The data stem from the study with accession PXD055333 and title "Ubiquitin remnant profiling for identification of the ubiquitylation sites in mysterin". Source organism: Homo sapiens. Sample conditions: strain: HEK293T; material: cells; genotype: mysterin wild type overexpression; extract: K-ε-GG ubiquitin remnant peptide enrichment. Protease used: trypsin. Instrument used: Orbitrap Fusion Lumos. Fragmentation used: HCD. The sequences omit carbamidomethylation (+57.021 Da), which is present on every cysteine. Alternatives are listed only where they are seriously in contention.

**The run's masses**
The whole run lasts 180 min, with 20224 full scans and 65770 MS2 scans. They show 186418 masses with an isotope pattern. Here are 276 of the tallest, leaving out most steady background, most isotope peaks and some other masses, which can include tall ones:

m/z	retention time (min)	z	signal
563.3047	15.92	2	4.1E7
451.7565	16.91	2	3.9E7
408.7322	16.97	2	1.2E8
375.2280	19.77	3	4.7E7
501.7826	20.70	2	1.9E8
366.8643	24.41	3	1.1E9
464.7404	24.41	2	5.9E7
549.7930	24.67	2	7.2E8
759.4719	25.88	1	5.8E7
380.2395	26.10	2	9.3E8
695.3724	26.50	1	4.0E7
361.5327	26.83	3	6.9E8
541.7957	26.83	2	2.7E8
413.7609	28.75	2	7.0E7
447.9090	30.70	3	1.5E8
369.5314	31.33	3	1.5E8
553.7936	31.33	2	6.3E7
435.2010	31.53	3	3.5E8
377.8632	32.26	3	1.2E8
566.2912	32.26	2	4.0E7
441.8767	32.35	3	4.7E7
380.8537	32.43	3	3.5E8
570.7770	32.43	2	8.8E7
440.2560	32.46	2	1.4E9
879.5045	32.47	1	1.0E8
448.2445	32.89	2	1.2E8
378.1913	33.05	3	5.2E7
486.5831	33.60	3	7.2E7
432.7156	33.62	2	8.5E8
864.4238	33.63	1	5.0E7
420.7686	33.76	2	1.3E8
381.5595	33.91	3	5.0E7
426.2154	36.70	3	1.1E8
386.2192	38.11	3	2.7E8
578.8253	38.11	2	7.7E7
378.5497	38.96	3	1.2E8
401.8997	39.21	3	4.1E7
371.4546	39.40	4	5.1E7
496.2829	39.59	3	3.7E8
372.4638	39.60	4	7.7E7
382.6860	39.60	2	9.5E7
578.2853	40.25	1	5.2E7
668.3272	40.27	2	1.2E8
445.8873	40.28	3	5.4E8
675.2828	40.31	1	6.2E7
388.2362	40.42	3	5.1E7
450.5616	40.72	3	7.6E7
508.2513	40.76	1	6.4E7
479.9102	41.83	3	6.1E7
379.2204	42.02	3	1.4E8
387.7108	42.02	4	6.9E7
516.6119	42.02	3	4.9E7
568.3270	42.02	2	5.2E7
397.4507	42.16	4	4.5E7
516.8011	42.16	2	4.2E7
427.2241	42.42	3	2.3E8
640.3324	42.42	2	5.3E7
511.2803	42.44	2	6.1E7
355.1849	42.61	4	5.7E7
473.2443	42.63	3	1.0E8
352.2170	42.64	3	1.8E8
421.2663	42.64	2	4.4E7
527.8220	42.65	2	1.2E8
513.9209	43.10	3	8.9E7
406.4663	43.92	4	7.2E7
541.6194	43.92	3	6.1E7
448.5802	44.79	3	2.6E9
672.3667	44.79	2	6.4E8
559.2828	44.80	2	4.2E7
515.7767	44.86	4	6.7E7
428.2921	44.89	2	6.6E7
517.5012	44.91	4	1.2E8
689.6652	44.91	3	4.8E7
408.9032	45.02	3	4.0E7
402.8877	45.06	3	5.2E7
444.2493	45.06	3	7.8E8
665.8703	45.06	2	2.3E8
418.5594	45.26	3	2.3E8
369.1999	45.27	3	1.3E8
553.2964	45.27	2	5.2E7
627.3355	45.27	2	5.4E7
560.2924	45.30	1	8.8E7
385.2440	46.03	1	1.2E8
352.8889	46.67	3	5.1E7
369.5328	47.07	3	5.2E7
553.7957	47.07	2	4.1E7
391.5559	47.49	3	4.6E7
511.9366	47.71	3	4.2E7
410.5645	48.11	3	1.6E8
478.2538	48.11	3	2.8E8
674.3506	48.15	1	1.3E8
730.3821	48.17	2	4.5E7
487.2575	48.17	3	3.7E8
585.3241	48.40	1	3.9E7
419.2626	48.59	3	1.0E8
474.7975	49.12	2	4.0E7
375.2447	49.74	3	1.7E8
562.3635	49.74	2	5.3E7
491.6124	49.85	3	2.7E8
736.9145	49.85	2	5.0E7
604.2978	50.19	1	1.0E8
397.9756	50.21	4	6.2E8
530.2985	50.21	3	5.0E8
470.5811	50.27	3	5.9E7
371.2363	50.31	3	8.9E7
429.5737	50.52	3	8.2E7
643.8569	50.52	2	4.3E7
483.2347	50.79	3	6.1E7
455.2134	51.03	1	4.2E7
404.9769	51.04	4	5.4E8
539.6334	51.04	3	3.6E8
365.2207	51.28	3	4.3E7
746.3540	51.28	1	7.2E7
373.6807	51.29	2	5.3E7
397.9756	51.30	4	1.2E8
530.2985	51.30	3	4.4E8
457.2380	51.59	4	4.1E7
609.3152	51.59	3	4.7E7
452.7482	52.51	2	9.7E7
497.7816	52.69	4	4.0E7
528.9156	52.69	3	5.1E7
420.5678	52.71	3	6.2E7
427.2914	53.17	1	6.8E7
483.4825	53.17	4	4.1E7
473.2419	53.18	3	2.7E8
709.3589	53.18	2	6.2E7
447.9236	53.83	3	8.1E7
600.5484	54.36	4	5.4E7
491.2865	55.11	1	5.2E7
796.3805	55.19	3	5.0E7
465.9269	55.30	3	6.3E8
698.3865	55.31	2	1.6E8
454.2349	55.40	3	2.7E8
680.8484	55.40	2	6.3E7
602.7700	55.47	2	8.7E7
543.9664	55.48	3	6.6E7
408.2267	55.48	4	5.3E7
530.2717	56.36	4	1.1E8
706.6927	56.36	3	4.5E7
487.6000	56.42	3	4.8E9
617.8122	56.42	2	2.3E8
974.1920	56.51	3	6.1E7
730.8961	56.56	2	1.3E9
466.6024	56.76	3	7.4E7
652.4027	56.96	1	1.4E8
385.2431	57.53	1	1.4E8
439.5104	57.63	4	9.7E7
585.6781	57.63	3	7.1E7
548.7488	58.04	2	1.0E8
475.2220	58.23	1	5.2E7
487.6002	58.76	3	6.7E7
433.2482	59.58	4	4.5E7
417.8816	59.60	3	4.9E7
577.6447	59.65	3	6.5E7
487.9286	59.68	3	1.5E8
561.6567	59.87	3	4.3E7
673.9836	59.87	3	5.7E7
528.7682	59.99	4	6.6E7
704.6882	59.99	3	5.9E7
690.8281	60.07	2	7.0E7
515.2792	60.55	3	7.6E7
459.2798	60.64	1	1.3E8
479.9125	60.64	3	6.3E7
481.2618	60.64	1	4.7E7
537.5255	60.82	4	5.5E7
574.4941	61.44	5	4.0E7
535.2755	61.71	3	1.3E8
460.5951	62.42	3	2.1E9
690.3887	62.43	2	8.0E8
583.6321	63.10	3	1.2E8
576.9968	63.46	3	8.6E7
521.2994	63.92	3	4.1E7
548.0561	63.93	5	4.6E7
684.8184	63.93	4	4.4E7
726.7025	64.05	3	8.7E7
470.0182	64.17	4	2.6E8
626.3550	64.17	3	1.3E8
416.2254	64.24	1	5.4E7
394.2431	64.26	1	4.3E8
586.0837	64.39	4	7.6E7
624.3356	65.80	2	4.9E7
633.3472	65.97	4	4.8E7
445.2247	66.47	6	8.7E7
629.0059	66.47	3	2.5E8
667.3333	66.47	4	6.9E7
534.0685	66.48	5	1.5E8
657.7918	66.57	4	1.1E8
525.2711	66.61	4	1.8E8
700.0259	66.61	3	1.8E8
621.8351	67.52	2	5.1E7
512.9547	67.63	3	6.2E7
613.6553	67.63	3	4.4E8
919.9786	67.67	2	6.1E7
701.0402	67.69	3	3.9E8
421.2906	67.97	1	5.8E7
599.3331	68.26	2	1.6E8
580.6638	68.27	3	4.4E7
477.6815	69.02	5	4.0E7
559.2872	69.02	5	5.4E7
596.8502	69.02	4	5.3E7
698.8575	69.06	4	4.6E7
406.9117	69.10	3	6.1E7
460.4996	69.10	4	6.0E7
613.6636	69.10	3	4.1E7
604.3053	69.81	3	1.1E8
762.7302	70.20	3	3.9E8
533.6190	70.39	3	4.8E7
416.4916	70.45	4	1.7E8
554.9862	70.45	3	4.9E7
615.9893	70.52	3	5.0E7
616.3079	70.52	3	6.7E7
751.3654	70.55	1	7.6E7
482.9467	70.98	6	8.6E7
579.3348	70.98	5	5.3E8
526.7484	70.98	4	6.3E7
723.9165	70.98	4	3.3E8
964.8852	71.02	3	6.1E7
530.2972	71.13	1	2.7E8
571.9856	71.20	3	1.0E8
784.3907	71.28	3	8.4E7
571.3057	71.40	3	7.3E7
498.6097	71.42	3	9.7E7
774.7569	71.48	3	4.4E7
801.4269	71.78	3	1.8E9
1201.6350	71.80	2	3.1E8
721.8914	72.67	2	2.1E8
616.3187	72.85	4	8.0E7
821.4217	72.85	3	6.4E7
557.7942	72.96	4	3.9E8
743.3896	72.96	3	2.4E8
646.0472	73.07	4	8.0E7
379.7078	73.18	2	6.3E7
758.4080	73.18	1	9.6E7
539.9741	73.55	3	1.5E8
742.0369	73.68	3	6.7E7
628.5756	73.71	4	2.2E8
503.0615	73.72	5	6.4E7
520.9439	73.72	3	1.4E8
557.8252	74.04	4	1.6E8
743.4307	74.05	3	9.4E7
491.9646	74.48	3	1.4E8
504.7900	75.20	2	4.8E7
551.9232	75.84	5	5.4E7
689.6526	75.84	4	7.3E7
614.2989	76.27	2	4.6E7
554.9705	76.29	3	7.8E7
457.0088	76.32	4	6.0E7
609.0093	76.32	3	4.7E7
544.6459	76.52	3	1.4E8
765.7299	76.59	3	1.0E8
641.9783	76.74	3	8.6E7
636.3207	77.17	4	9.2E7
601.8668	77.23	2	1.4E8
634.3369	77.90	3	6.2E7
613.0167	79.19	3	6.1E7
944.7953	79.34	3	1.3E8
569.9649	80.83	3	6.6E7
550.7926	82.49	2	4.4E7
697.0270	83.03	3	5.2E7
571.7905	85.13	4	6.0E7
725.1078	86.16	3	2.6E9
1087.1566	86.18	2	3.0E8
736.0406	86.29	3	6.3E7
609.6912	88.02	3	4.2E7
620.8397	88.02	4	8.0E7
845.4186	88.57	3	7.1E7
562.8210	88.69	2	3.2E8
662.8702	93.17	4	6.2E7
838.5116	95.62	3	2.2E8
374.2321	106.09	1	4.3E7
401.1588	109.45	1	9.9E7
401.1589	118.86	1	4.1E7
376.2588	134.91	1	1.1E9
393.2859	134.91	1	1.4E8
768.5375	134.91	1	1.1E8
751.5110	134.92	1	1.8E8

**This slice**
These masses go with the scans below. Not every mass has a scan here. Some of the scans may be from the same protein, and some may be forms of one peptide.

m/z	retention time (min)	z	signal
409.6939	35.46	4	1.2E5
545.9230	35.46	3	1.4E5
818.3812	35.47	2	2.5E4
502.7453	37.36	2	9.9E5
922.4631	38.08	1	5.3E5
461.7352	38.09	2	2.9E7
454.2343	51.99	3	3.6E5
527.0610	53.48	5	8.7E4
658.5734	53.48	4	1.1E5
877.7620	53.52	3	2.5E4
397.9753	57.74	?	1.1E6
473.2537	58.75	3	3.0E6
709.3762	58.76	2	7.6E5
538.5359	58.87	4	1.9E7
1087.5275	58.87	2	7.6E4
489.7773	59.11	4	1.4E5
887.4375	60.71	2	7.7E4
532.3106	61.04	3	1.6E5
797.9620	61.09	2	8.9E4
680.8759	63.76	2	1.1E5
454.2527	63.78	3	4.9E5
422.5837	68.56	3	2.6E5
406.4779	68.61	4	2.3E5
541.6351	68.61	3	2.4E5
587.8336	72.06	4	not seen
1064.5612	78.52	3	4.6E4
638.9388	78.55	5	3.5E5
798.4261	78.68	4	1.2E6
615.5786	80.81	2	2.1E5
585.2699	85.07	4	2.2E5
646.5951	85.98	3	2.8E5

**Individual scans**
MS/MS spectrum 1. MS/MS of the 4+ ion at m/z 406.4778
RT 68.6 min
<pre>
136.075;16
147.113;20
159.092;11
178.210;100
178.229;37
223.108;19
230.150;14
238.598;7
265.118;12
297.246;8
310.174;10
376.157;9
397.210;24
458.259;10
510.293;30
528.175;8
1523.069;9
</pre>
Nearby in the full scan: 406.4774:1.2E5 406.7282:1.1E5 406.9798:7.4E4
Likeliest peptide: TKIDWNK(gg)ILSYK, 99%
Labelled peaks: imm Y (136.075), y1 (147.113), imm W (159.092), b2 (230.150), y2 (310.174), y3 (397.210), b4 (458.259), y4 (510.293)

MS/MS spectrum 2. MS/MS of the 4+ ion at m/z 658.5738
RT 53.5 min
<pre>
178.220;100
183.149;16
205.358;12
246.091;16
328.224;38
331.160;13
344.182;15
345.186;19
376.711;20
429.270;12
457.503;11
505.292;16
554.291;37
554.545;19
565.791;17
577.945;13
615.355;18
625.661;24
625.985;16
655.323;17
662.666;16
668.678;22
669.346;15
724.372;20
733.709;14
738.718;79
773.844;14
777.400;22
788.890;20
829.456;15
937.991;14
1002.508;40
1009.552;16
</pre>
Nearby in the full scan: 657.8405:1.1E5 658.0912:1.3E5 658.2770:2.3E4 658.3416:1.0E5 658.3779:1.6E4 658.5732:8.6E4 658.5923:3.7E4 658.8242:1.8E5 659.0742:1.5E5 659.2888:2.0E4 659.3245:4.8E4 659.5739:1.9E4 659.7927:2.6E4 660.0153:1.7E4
Likeliest peptide: GDMNPLEGK(gg)QDSHVGTVHAQLQR, 90%
Labelled peaks: y6²⁺ (376.711), y5 (615.355), y16³⁺ (625.661), y17³⁺ (668.678), y13²⁺ (724.372), y19³⁺ (738.718), y16²⁺ (937.991), y17²⁺ (1002.508), y9 (1009.552)

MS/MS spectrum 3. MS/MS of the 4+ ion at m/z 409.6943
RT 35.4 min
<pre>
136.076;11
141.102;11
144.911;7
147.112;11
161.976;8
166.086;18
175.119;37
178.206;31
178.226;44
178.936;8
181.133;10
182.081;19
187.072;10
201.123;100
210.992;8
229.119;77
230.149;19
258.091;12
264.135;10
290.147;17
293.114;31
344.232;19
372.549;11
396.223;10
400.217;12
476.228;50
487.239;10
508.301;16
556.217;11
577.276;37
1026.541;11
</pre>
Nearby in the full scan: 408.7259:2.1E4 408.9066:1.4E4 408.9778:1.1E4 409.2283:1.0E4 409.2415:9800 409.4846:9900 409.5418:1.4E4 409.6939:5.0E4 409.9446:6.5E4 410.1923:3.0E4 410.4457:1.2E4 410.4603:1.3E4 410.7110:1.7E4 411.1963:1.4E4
Likeliest peptide: KTPCGEGSK(gg)TWDR, 98%
Labelled peaks: y1 (175.119), b2 (230.149), y2 (290.147), y3 (476.228), b4 (487.239), y4 (577.276)

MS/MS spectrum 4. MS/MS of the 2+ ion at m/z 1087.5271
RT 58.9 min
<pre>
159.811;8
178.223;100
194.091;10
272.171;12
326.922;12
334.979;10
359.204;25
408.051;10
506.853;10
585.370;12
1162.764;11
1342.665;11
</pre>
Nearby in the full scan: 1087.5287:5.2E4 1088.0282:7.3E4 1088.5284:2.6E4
Likeliest peptide: (pyro)-QQATDYSQEQQGK(gg)LLSPR, 60% / none of these, 40%
Labelled peaks: y2 (272.171), y3 (359.204), y5 (585.370)

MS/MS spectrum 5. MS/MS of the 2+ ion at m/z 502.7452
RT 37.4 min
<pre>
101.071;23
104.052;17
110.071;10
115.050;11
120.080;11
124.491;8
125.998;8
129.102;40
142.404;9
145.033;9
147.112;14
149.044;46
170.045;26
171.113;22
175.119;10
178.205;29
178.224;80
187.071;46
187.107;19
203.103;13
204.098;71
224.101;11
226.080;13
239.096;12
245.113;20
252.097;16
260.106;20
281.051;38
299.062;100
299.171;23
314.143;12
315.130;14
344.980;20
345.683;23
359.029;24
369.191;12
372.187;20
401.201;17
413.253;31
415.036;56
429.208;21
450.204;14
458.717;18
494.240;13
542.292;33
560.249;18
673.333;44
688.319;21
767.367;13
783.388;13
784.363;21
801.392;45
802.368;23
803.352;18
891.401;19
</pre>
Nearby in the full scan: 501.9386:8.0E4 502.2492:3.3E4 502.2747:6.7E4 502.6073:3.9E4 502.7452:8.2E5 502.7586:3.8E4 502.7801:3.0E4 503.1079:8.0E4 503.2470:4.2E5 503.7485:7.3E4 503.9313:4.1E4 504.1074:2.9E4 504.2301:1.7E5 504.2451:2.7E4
Likeliest peptide: IGK(gg)EMQNA, 99%
Labelled peaks: imm Q (101.071), imm M (104.052), b2 (171.113), y2-NH3 (187.071), y2 (204.098), y3-H2O (314.143), y3-NH3 (315.130), b6²⁺ (401.201), b3 (413.253), internal GK(gg)E (429.208), b4 (542.292), internal GK(gg)EM (560.249), b5 (673.333), b6-H2O (783.388), b6-NH3 (784.363), b6 (801.392), y7 (891.401)

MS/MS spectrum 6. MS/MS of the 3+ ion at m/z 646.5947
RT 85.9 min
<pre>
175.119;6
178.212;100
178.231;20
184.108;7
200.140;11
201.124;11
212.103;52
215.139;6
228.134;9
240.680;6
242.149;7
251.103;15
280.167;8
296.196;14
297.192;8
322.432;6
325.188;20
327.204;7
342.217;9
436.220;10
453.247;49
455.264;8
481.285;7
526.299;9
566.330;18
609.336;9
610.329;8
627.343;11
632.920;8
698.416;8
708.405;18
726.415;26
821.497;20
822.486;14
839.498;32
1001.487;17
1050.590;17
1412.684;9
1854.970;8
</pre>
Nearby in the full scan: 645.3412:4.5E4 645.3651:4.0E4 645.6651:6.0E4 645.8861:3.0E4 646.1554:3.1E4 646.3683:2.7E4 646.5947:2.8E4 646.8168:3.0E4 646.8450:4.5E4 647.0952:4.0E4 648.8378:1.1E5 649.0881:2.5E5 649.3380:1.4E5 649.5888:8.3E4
Likeliest peptide: none found

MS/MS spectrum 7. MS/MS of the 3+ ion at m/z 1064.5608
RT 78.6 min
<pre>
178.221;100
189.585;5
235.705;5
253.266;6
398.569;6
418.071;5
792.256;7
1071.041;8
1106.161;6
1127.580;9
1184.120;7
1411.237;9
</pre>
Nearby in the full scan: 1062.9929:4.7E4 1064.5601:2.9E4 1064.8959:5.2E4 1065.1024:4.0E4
Likeliest peptide: AGDQPLK(gg)IISSDSTGQLHLLMVNETRPR via the M+1 peak, 60% / none of these, 40%
Labelled peaks: y19²⁺ (1071.041), y20²⁺ (1127.580), y21²⁺ (1184.120)

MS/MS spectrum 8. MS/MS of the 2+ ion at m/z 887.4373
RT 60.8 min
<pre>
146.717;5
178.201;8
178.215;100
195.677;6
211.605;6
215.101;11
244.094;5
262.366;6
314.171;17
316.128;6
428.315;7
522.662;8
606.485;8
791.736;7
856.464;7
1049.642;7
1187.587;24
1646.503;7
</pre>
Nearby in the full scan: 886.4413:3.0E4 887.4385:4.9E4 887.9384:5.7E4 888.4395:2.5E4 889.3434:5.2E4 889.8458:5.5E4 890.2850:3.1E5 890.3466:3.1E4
Likeliest peptide: DVVICPDASLEDAK(gg)K, 55% / DVVICPDASLEDAKK(gg), 5% / none of these, 40%
Labelled peaks, taking the likeliest candidate: b2 (215.101), b3 (314.171), y10 (1187.587)

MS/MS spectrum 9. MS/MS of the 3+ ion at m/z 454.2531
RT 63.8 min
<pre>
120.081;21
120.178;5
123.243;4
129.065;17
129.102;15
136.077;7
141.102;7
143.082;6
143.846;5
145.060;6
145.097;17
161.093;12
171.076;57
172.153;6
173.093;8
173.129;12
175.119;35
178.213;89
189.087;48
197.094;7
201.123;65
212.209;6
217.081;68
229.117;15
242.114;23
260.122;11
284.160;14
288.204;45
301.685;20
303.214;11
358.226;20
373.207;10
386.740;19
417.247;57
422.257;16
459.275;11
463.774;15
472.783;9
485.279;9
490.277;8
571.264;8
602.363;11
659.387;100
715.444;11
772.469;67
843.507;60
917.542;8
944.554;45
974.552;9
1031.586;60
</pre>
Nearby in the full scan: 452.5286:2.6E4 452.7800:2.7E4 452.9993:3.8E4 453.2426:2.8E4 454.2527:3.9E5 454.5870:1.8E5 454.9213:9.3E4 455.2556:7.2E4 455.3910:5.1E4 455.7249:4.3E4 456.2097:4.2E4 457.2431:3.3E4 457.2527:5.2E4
Likeliest peptide: TDISTALK(gg)EIR, 99%
Labelled peaks: internal TA-CO (145.097), internal TA (173.093), internal IS-CO (173.129), y1 (175.119), a2 (189.087), internal IS (201.123), b2 (217.081), internal DI (229.117), internal STA-H2O (242.114), internal STA (260.122), y2 (288.204), internal ISTA (373.207), y5²⁺ (386.740), y3 (417.247), y6²⁺ (422.257), y7-H2O²⁺ (463.774), y7²⁺ (472.783), y4 (659.387), y5 (772.469), y6 (843.507), y7 (944.554), y8 (1031.586)

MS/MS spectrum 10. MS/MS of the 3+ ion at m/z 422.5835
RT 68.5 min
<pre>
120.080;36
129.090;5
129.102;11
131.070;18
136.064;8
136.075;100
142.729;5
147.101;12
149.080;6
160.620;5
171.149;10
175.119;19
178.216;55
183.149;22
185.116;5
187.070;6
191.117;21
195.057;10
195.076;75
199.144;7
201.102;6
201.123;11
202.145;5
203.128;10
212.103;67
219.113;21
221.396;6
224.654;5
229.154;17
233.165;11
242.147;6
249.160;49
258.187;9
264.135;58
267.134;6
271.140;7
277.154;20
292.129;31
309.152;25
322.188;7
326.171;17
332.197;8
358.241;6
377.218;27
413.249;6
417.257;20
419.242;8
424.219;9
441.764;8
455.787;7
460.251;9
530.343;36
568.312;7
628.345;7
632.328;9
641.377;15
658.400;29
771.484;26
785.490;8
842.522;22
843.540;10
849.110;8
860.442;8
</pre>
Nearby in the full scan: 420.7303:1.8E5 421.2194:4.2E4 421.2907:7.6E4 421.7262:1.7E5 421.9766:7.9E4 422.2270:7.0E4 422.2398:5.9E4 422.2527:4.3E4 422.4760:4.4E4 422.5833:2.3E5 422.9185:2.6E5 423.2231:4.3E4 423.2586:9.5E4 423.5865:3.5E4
Likeliest peptide: YLFALQLK(gg)R, 99%
Labelled peaks: imm F (120.080), imm Y (136.075), y1 (175.119), a2 (249.160), b2 (277.154), internal LFA (332.197), y6-NH3²⁺ (413.249), y2 (417.257), b3 (424.219), y3 (530.343), y4-NH3 (641.377), y4 (658.400), y5 (771.484), y6 (842.522)

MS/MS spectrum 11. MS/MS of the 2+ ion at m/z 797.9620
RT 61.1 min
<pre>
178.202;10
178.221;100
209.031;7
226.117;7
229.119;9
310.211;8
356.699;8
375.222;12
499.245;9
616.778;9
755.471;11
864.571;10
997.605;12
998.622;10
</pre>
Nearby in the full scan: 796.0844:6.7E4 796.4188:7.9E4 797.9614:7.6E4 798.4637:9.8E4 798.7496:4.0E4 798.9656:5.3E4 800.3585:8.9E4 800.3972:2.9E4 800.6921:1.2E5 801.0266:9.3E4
Likeliest peptide: EVAAQVK(gg)APLVLKD, 85% / EVAAQVKAPLVLK(gg)D, 5%
Labelled peaks, taking the likeliest candidate: b2 (229.119), internal PLV (310.211), y3 (375.222), b5 (499.245), y7 (755.471), y8 (997.605)

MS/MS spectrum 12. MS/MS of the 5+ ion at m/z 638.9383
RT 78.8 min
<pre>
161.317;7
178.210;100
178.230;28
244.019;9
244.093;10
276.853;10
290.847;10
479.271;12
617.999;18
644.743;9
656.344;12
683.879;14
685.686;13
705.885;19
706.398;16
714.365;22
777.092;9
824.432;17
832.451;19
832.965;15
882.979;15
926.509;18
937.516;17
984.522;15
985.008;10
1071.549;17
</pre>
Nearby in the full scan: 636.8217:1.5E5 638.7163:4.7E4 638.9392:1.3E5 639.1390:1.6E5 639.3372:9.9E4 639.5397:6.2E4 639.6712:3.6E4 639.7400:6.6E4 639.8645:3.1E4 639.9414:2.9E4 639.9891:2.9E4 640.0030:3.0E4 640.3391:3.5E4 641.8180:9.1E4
Likeliest peptide: AGDQPLK(gg)IISSDSTGQLHLLMVNETRPR, 90%
Labelled peaks: b3 (244.093), y16³⁺ (617.999), y17³⁺ (656.344), y19³⁺ (714.365), b7 (824.432), y14²⁺ (832.451), y15²⁺ (882.979), y16²⁺ (926.509), b8 (937.516), y8-H2O (984.522)

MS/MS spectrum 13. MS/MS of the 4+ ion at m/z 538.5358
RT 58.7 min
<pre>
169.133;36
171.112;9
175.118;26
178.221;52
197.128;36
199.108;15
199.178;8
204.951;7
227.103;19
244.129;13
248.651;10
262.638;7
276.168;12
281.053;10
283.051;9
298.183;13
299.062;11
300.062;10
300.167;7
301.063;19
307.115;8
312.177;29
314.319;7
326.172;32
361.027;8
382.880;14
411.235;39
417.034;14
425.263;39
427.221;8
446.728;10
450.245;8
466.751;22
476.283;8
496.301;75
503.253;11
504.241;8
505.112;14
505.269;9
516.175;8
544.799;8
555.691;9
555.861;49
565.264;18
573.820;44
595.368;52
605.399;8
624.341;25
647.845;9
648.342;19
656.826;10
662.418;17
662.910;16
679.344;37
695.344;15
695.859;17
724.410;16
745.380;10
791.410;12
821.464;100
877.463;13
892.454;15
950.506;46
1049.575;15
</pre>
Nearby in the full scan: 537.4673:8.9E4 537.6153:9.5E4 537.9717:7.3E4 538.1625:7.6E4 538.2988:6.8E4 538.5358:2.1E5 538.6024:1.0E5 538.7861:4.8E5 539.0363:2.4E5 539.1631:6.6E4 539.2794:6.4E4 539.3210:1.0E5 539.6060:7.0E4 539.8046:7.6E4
Likeliest peptide: (ac)-AFKDTGK(gg)TPVEPEVAIHR, 65% / (ac)-AFK(gg)DTGKTPVEPEVAIHR, 35%
Labelled peaks, taking the likeliest candidate: internal PV-CO (169.133), internal VA (171.112), y1 (175.118), internal PV (197.128), internal TP (199.108), internal EP (227.103), internal KD (244.129), y4²⁺ (248.651), internal GK(gg) (300.167), y2 (312.177), internal PVE (326.172), y10³⁺ (382.880), y7²⁺ (411.235), y3 (425.263), internal TPVE (427.221), y8-H2O²⁺ (466.751), y4 (496.301), b8²⁺ (503.253), b4 (504.241), y10²⁺ (573.820), y5 (595.368), y11²⁺ (624.341), b11-H2O²⁺ (656.826), y6 (724.410), y7 (821.464), y8 (950.506), y9 (1049.575)

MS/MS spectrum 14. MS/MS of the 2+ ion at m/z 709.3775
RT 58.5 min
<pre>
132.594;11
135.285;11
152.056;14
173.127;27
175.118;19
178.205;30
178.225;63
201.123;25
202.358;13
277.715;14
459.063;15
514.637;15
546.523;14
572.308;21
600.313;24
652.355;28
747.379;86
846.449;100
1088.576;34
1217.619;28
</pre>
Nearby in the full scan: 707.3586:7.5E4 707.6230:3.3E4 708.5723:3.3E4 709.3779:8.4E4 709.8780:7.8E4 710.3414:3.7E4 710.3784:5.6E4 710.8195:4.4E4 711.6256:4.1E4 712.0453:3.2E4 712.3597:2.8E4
Likeliest peptide: SLEK(gg)VCADLIR, 99%
Labelled peaks: a2 (173.127), y1 (175.118), b2 (201.123), b4 (572.308), y9-H2O²⁺ (600.313), y6 (747.379), y7 (846.449), y8 (1088.576), y9 (1217.619)

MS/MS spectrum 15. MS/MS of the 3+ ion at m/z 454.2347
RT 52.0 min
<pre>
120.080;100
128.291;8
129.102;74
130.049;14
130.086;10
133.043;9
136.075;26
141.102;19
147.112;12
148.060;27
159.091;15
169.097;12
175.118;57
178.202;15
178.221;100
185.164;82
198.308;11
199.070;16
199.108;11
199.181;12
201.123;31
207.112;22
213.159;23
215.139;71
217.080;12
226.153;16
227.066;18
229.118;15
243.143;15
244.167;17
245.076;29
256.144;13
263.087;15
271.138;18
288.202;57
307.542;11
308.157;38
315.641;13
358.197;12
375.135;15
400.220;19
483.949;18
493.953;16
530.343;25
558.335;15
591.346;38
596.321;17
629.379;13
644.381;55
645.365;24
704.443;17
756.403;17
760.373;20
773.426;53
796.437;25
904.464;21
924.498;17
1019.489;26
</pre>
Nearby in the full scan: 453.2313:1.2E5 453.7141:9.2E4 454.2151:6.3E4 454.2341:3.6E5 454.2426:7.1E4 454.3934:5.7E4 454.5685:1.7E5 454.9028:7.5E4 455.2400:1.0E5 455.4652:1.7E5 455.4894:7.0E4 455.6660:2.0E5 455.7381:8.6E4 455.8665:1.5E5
Likeliest peptide: LVEDMENK(gg)IR, 99%
Labelled peaks: y1 (175.118), a2 (185.164), b2 (213.159), y2 (288.202), internal MEN (375.135), y3 (530.343), y4 (644.381), y5-NH3 (756.403), y5 (773.426), y6 (904.464), y7 (1019.489)

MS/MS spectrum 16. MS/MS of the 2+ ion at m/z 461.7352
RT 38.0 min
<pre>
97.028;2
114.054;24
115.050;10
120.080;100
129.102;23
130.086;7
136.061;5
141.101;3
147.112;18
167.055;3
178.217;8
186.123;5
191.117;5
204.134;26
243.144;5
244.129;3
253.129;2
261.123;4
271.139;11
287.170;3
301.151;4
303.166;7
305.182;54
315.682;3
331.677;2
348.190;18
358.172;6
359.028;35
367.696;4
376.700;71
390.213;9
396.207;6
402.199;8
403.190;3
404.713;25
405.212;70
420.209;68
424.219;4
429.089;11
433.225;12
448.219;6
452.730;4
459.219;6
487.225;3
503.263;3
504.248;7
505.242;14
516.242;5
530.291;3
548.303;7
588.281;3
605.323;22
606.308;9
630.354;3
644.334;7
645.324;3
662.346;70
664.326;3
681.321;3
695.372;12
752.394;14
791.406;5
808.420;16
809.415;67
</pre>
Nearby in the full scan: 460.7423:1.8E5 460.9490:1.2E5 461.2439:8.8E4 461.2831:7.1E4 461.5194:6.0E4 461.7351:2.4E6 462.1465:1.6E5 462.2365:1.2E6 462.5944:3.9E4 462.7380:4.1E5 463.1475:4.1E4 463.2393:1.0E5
Likeliest peptide: (ac)-AFK(gg)DTGK, 99%
Labelled peaks: b1 (114.054), imm F (120.080), y1-H2O (129.102), y1-NH3 (130.086), y1 (147.112), y2-H2O (186.123), y2 (204.134), b2 (261.123), y3-H2O (287.170), y3 (305.182), y5²⁺ (331.677), internal K(gg)D (358.172), internal FK(gg) (390.213), y6-H2O²⁺ (396.207), y4-H2O (402.199), y6²⁺ (405.212), y4 (420.209), precursor-H2O²⁺ (452.730), internal K(gg)DT (459.219), b3 (503.263), internal FK(gg)D (505.242), internal K(gg)DTG (516.242), y5-H2O (644.334), y5-NH3 (645.324), y5 (662.346), y6-H2O (791.406), y6 (809.415)

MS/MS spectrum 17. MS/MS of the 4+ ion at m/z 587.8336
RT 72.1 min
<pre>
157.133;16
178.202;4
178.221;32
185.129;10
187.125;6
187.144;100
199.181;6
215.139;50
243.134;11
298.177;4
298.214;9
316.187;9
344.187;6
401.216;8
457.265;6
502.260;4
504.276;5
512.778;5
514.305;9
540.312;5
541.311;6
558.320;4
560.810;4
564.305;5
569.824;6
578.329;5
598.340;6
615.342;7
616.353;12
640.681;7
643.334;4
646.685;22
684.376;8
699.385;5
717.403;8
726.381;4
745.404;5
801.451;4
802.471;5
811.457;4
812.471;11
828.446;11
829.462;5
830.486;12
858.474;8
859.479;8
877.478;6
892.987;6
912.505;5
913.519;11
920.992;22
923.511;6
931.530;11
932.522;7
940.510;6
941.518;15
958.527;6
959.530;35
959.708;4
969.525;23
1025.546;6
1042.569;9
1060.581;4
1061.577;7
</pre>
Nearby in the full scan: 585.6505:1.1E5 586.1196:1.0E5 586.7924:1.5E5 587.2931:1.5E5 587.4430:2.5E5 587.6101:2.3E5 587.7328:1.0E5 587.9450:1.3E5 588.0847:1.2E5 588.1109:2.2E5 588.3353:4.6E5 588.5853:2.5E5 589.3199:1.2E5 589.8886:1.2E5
Likeliest peptide: ALLLPGQMRPPLATK(gg)TLEER, 90%
Labelled peaks: a2 (157.133), b2 (185.129), b3 (298.214), y16³⁺ (646.685), y17³⁺ (684.376), y13²⁺ (828.446), y15²⁺ (920.992), y16²⁺ (969.525), b10-NH3 (1060.581), y8 (1061.577)

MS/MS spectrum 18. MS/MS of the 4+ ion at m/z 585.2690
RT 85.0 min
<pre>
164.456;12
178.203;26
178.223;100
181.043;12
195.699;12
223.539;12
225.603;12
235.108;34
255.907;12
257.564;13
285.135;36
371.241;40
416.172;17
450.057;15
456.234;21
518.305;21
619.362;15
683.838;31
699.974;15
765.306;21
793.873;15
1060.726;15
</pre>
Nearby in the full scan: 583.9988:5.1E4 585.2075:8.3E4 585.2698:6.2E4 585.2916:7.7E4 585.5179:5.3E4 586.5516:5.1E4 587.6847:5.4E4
Likeliest peptide: unknown

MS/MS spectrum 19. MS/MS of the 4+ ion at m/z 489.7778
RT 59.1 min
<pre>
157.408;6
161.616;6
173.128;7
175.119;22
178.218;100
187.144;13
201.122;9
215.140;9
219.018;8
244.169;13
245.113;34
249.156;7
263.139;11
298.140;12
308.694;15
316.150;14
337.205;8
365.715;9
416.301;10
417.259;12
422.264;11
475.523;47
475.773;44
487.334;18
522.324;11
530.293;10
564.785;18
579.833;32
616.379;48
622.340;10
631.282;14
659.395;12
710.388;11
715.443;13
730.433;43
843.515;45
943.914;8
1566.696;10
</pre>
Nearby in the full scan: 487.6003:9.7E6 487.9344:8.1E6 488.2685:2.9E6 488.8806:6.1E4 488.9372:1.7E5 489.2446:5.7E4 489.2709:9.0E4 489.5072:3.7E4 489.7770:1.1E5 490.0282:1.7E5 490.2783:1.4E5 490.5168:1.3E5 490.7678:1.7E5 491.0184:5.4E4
Likeliest peptide: SK(gg)QEALKNDLVEALKR, 65% / SKQEALK(gg)NDLVEALKR, 25%
Labelled peaks, taking the likeliest candidate: y1 (175.119), y4²⁺ (244.169), y5²⁺ (308.694), y3 (416.301), y4 (487.334), b9²⁺ (564.785), y5 (616.379), y6 (715.443)

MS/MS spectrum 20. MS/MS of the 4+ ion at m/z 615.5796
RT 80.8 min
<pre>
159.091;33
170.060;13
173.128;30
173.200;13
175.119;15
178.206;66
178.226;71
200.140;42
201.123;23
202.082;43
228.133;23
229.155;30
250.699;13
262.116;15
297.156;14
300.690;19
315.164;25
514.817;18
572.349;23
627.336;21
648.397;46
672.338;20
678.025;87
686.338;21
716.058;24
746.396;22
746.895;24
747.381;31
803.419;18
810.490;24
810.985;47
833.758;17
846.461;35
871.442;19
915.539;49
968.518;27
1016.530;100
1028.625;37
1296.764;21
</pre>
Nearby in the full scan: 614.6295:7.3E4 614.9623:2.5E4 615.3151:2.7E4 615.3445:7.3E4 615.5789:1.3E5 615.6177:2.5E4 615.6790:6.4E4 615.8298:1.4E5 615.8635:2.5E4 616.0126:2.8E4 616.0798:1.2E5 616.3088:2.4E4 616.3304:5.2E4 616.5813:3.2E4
Likeliest peptide: LSNLPGWSLK(gg)DGNAFLDKELK, 35% / LSNLPGWSLKDGNAFLDK(gg)ELK, 30% / LSNLPGWSLKDGNAFLDKELK(gg), 25%
Labelled peaks, taking the likeliest candidate: imm W (159.091), a2 (173.128), b2 (201.123), b3-H2O (297.156), b3 (315.164), y17³⁺ (678.025), y12²⁺ (746.396), y12²⁺ M+1 (746.895), y14²⁺ (846.461), b9 (968.518), y17²⁺ (1016.530)

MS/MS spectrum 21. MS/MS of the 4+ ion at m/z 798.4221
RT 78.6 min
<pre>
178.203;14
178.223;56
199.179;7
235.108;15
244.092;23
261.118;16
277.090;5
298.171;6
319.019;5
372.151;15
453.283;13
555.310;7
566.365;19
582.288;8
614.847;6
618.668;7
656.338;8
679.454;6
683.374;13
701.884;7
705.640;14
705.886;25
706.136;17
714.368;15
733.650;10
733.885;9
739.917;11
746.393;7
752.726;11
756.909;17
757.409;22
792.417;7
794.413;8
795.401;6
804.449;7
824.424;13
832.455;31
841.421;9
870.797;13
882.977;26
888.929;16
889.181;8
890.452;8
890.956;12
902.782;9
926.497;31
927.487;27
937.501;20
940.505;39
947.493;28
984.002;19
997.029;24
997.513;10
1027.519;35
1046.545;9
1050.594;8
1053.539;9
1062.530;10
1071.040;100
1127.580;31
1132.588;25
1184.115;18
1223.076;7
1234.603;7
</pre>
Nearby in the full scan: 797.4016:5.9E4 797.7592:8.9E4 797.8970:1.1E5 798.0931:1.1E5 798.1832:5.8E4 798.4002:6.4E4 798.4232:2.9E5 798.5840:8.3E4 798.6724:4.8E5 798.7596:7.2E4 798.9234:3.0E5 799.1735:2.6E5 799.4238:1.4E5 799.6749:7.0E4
Same neutral mass as scan 12, at another charge and at about the same time. Recurring here: that scan's b3, b7, b8, y14²⁺, y15²⁺, y16²⁺, y17³⁺ and y19³⁺.
Likeliest peptide: AGDQPLK(gg)IISSDSTGQLHLLMVNETRPR, 99%
Labelled peaks: b3 (244.092), b4 (372.151), internal PLK(gg) (453.283), y14³⁺ (555.310), internal PLK(gg)I (566.365), b6 (582.288), y10²⁺ (614.847), y17³⁺ (656.338), y11²⁺ (683.374), y19³⁺ (714.368), y12²⁺ (739.917), b7 (824.424), y14²⁺ (832.455), y15²⁺ (882.977), y16²⁺ (926.497), b8 (937.501), y24³⁺ (940.505), y17²⁺ (984.002), y18²⁺ (1027.519), b9 (1050.594), y19-NH3²⁺ (1062.530), y19²⁺ (1071.040), y20²⁺ (1127.580), y21²⁺ (1184.115)

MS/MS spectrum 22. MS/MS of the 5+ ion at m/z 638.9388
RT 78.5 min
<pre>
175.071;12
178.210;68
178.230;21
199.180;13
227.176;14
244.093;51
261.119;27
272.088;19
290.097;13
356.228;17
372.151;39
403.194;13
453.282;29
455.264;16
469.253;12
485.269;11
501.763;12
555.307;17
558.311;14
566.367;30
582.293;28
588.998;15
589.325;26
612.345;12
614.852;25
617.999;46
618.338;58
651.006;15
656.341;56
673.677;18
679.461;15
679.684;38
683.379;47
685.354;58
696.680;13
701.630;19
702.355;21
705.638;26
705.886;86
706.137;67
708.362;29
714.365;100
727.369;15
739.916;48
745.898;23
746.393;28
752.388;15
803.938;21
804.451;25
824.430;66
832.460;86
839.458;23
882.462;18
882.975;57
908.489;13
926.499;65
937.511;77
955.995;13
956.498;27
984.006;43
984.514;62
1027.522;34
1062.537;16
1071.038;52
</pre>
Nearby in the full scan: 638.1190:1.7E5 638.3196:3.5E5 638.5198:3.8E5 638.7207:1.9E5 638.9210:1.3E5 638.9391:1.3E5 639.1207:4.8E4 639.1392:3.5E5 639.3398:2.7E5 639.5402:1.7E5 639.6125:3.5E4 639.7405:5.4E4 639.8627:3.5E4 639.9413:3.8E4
The same neutral mass as scan 21, in a different charge state and at about the same time. The peaks in common include scan 21's y14³⁺, y15²⁺, y16²⁺, y17²⁺, y17³⁺, y18²⁺, y19²⁺ and y19³⁺.
Likeliest peptide: AGDQPLK(gg)IISSDSTGQLHLLMVNETRPR, 99%
Labelled peaks: internal SS (175.071), internal II-CO (199.180), internal II (227.176), b3 (244.093), internal SSD-H2O (272.088), internal SSD (290.097), internal LK(gg) (356.228), b4 (372.151), internal PLK(gg) (453.282), b8²⁺ (469.253), y8²⁺ (501.763), y14³⁺ (555.307), y9²⁺ (558.311), internal PLK(gg)I (566.367), b6 (582.293), y15³⁺ (588.998), y10²⁺ (614.852), y16³⁺ (617.999), y16³⁺ M+1 (618.338), y17³⁺ (656.341), y11²⁺ (683.379), y18³⁺ (685.354), y19³⁺ (714.365), y12²⁺ (739.916), y13²⁺ (803.938), b7 (824.430), y14²⁺ (832.460), y15²⁺ (882.975), y16²⁺ (926.499), b8 (937.511), y17²⁺ (984.006), y8-H2O (984.514), y18²⁺ (1027.522), y19-NH3²⁺ (1062.537), y19²⁺ (1071.038)

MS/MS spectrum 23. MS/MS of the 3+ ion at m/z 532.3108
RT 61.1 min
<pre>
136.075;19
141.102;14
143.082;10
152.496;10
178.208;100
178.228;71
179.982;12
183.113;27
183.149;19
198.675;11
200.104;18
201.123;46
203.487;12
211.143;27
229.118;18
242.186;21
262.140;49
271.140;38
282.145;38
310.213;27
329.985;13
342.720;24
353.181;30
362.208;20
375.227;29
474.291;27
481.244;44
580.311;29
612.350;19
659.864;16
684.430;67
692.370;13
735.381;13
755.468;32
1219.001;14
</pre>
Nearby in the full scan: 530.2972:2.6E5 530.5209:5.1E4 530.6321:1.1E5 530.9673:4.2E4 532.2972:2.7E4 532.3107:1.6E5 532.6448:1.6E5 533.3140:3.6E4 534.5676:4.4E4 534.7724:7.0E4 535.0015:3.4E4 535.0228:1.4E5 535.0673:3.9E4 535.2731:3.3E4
Same neutral mass as scan 11, in a different charge state and at about the same time. Recurring here: scan 11's b2, y3 and y7.
Likeliest peptide: EVAAQVK(gg)APLVLKD, 90%
Labelled peaks: internal AA (143.082), internal PL-CO (183.149), internal AQ (200.104), a2 (201.123), internal PL (211.143), b2 (229.118), internal LK (242.186), y2 (262.140), internal AAQ (271.140), b3-H2O (282.145), internal PLV (310.213), y6²⁺ (342.720), b4-H2O (353.181), y3 (375.227), y4 (474.291), b5-H2O (481.244), b6-H2O (580.311), y6 (684.430), y7 (755.468)

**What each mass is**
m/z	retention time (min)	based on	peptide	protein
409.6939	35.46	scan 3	KTPCGEGSK(gg)TWDR	RPS20
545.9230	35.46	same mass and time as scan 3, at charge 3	KTPCGEGSK(gg)TWDR	RPS20
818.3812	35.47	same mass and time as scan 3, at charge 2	KTPCGEGSK(gg)TWDR	RPS20
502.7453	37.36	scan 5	IGK(gg)EMQNA	CAPZA1 (or a close relative)
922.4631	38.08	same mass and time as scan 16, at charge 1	(ac)-AFK(gg)DTGK	RPS20
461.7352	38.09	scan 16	(ac)-AFK(gg)DTGK	RPS20
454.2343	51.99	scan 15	LVEDMENK(gg)IR	CAPZB
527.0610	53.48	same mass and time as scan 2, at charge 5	GDMNPLEGK(gg)QDSHVGTVHAQLQR	HIVEP1
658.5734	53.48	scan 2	GDMNPLEGK(gg)QDSHVGTVHAQLQR	HIVEP1
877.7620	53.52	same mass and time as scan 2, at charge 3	GDMNPLEGK(gg)QDSHVGTVHAQLQR	HIVEP1
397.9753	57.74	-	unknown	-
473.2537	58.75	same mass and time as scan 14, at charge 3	SLEK(gg)VCADLIR	RPS20
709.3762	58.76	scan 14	SLEK(gg)VCADLIR	RPS20
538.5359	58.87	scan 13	(ac)-AFKDTGK(gg)TPVEPEVAIHR (site uncertain)	RPS20
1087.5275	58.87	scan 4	(pyro)-QQATDYSQEQQGK(gg)LLSPR (uncertain)	HIVEP1, if the peptide is right
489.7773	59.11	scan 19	SK(gg)QEALKNDLVEALKR (site uncertain)	CAPZB
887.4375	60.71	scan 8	DVVICPDASLEDAK(gg)K (uncertain)	PARK7, if the peptide is right
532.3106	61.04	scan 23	EVAAQVK(gg)APLVLKD	PARK7
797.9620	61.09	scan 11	EVAAQVK(gg)APLVLKD (site uncertain)	PARK7
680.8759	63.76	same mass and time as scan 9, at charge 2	TDISTALK(gg)EIR	NEFM
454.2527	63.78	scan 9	TDISTALK(gg)EIR	NEFM
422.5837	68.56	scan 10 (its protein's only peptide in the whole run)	YLFALQLK(gg)R	FARP2 (rests on one peptide)
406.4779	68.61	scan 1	TKIDWNK(gg)ILSYK	CAPZA1 (or a close relative)
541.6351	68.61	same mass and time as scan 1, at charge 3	TKIDWNK(gg)ILSYK	CAPZA1 (or a close relative)
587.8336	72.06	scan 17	ALLLPGQMRPPLATK(gg)TLEER	HIVEP1
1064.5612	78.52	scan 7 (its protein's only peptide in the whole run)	AGDQPLK(gg)IISSDSTGQLHLLMVNETRPR via the M+1 peak (uncertain)	DPH7, if the peptide is right (rests on one peptide)
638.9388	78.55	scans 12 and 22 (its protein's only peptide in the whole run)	AGDQPLK(gg)IISSDSTGQLHLLMVNETRPR	DPH7 (rests on one peptide)
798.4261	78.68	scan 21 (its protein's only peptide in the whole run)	AGDQPLK(gg)IISSDSTGQLHLLMVNETRPR	DPH7 (rests on one peptide)
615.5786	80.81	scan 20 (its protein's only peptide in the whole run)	LSNLPGWSLK(gg)DGNAFLDKELK (site uncertain)	INTS9 (rests on one peptide)
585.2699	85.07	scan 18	unknown	-
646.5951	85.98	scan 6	unknown	-

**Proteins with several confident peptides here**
- Scans 1 and 5: 2 peptides of F-actin-capping protein subunit alpha-1 (CAPZA1, P52907). These scans cover residues 267-286 of its 286 residues. Each could also come from a close relative.
- Scans 2 and 17: 2 peptides of Zinc finger protein 40 (HIVEP1, P15822). These scans cover residues 626-648 and 728-747 of its 2718 residues. Scan 4 may belong here too.
- Scans 3, 13, 14 and 16: 4 peptides of Small ribosomal subunit protein uS10 (RPS20, P60866). These scans cover residues 2-19, 31-41 and 67-79 of its 119 residues.
- Scans 15 and 19: 2 peptides of F-actin-capping protein subunit beta (CAPZB, P47756). These scans cover residues 216-225 and 253-268 of its 272 residues.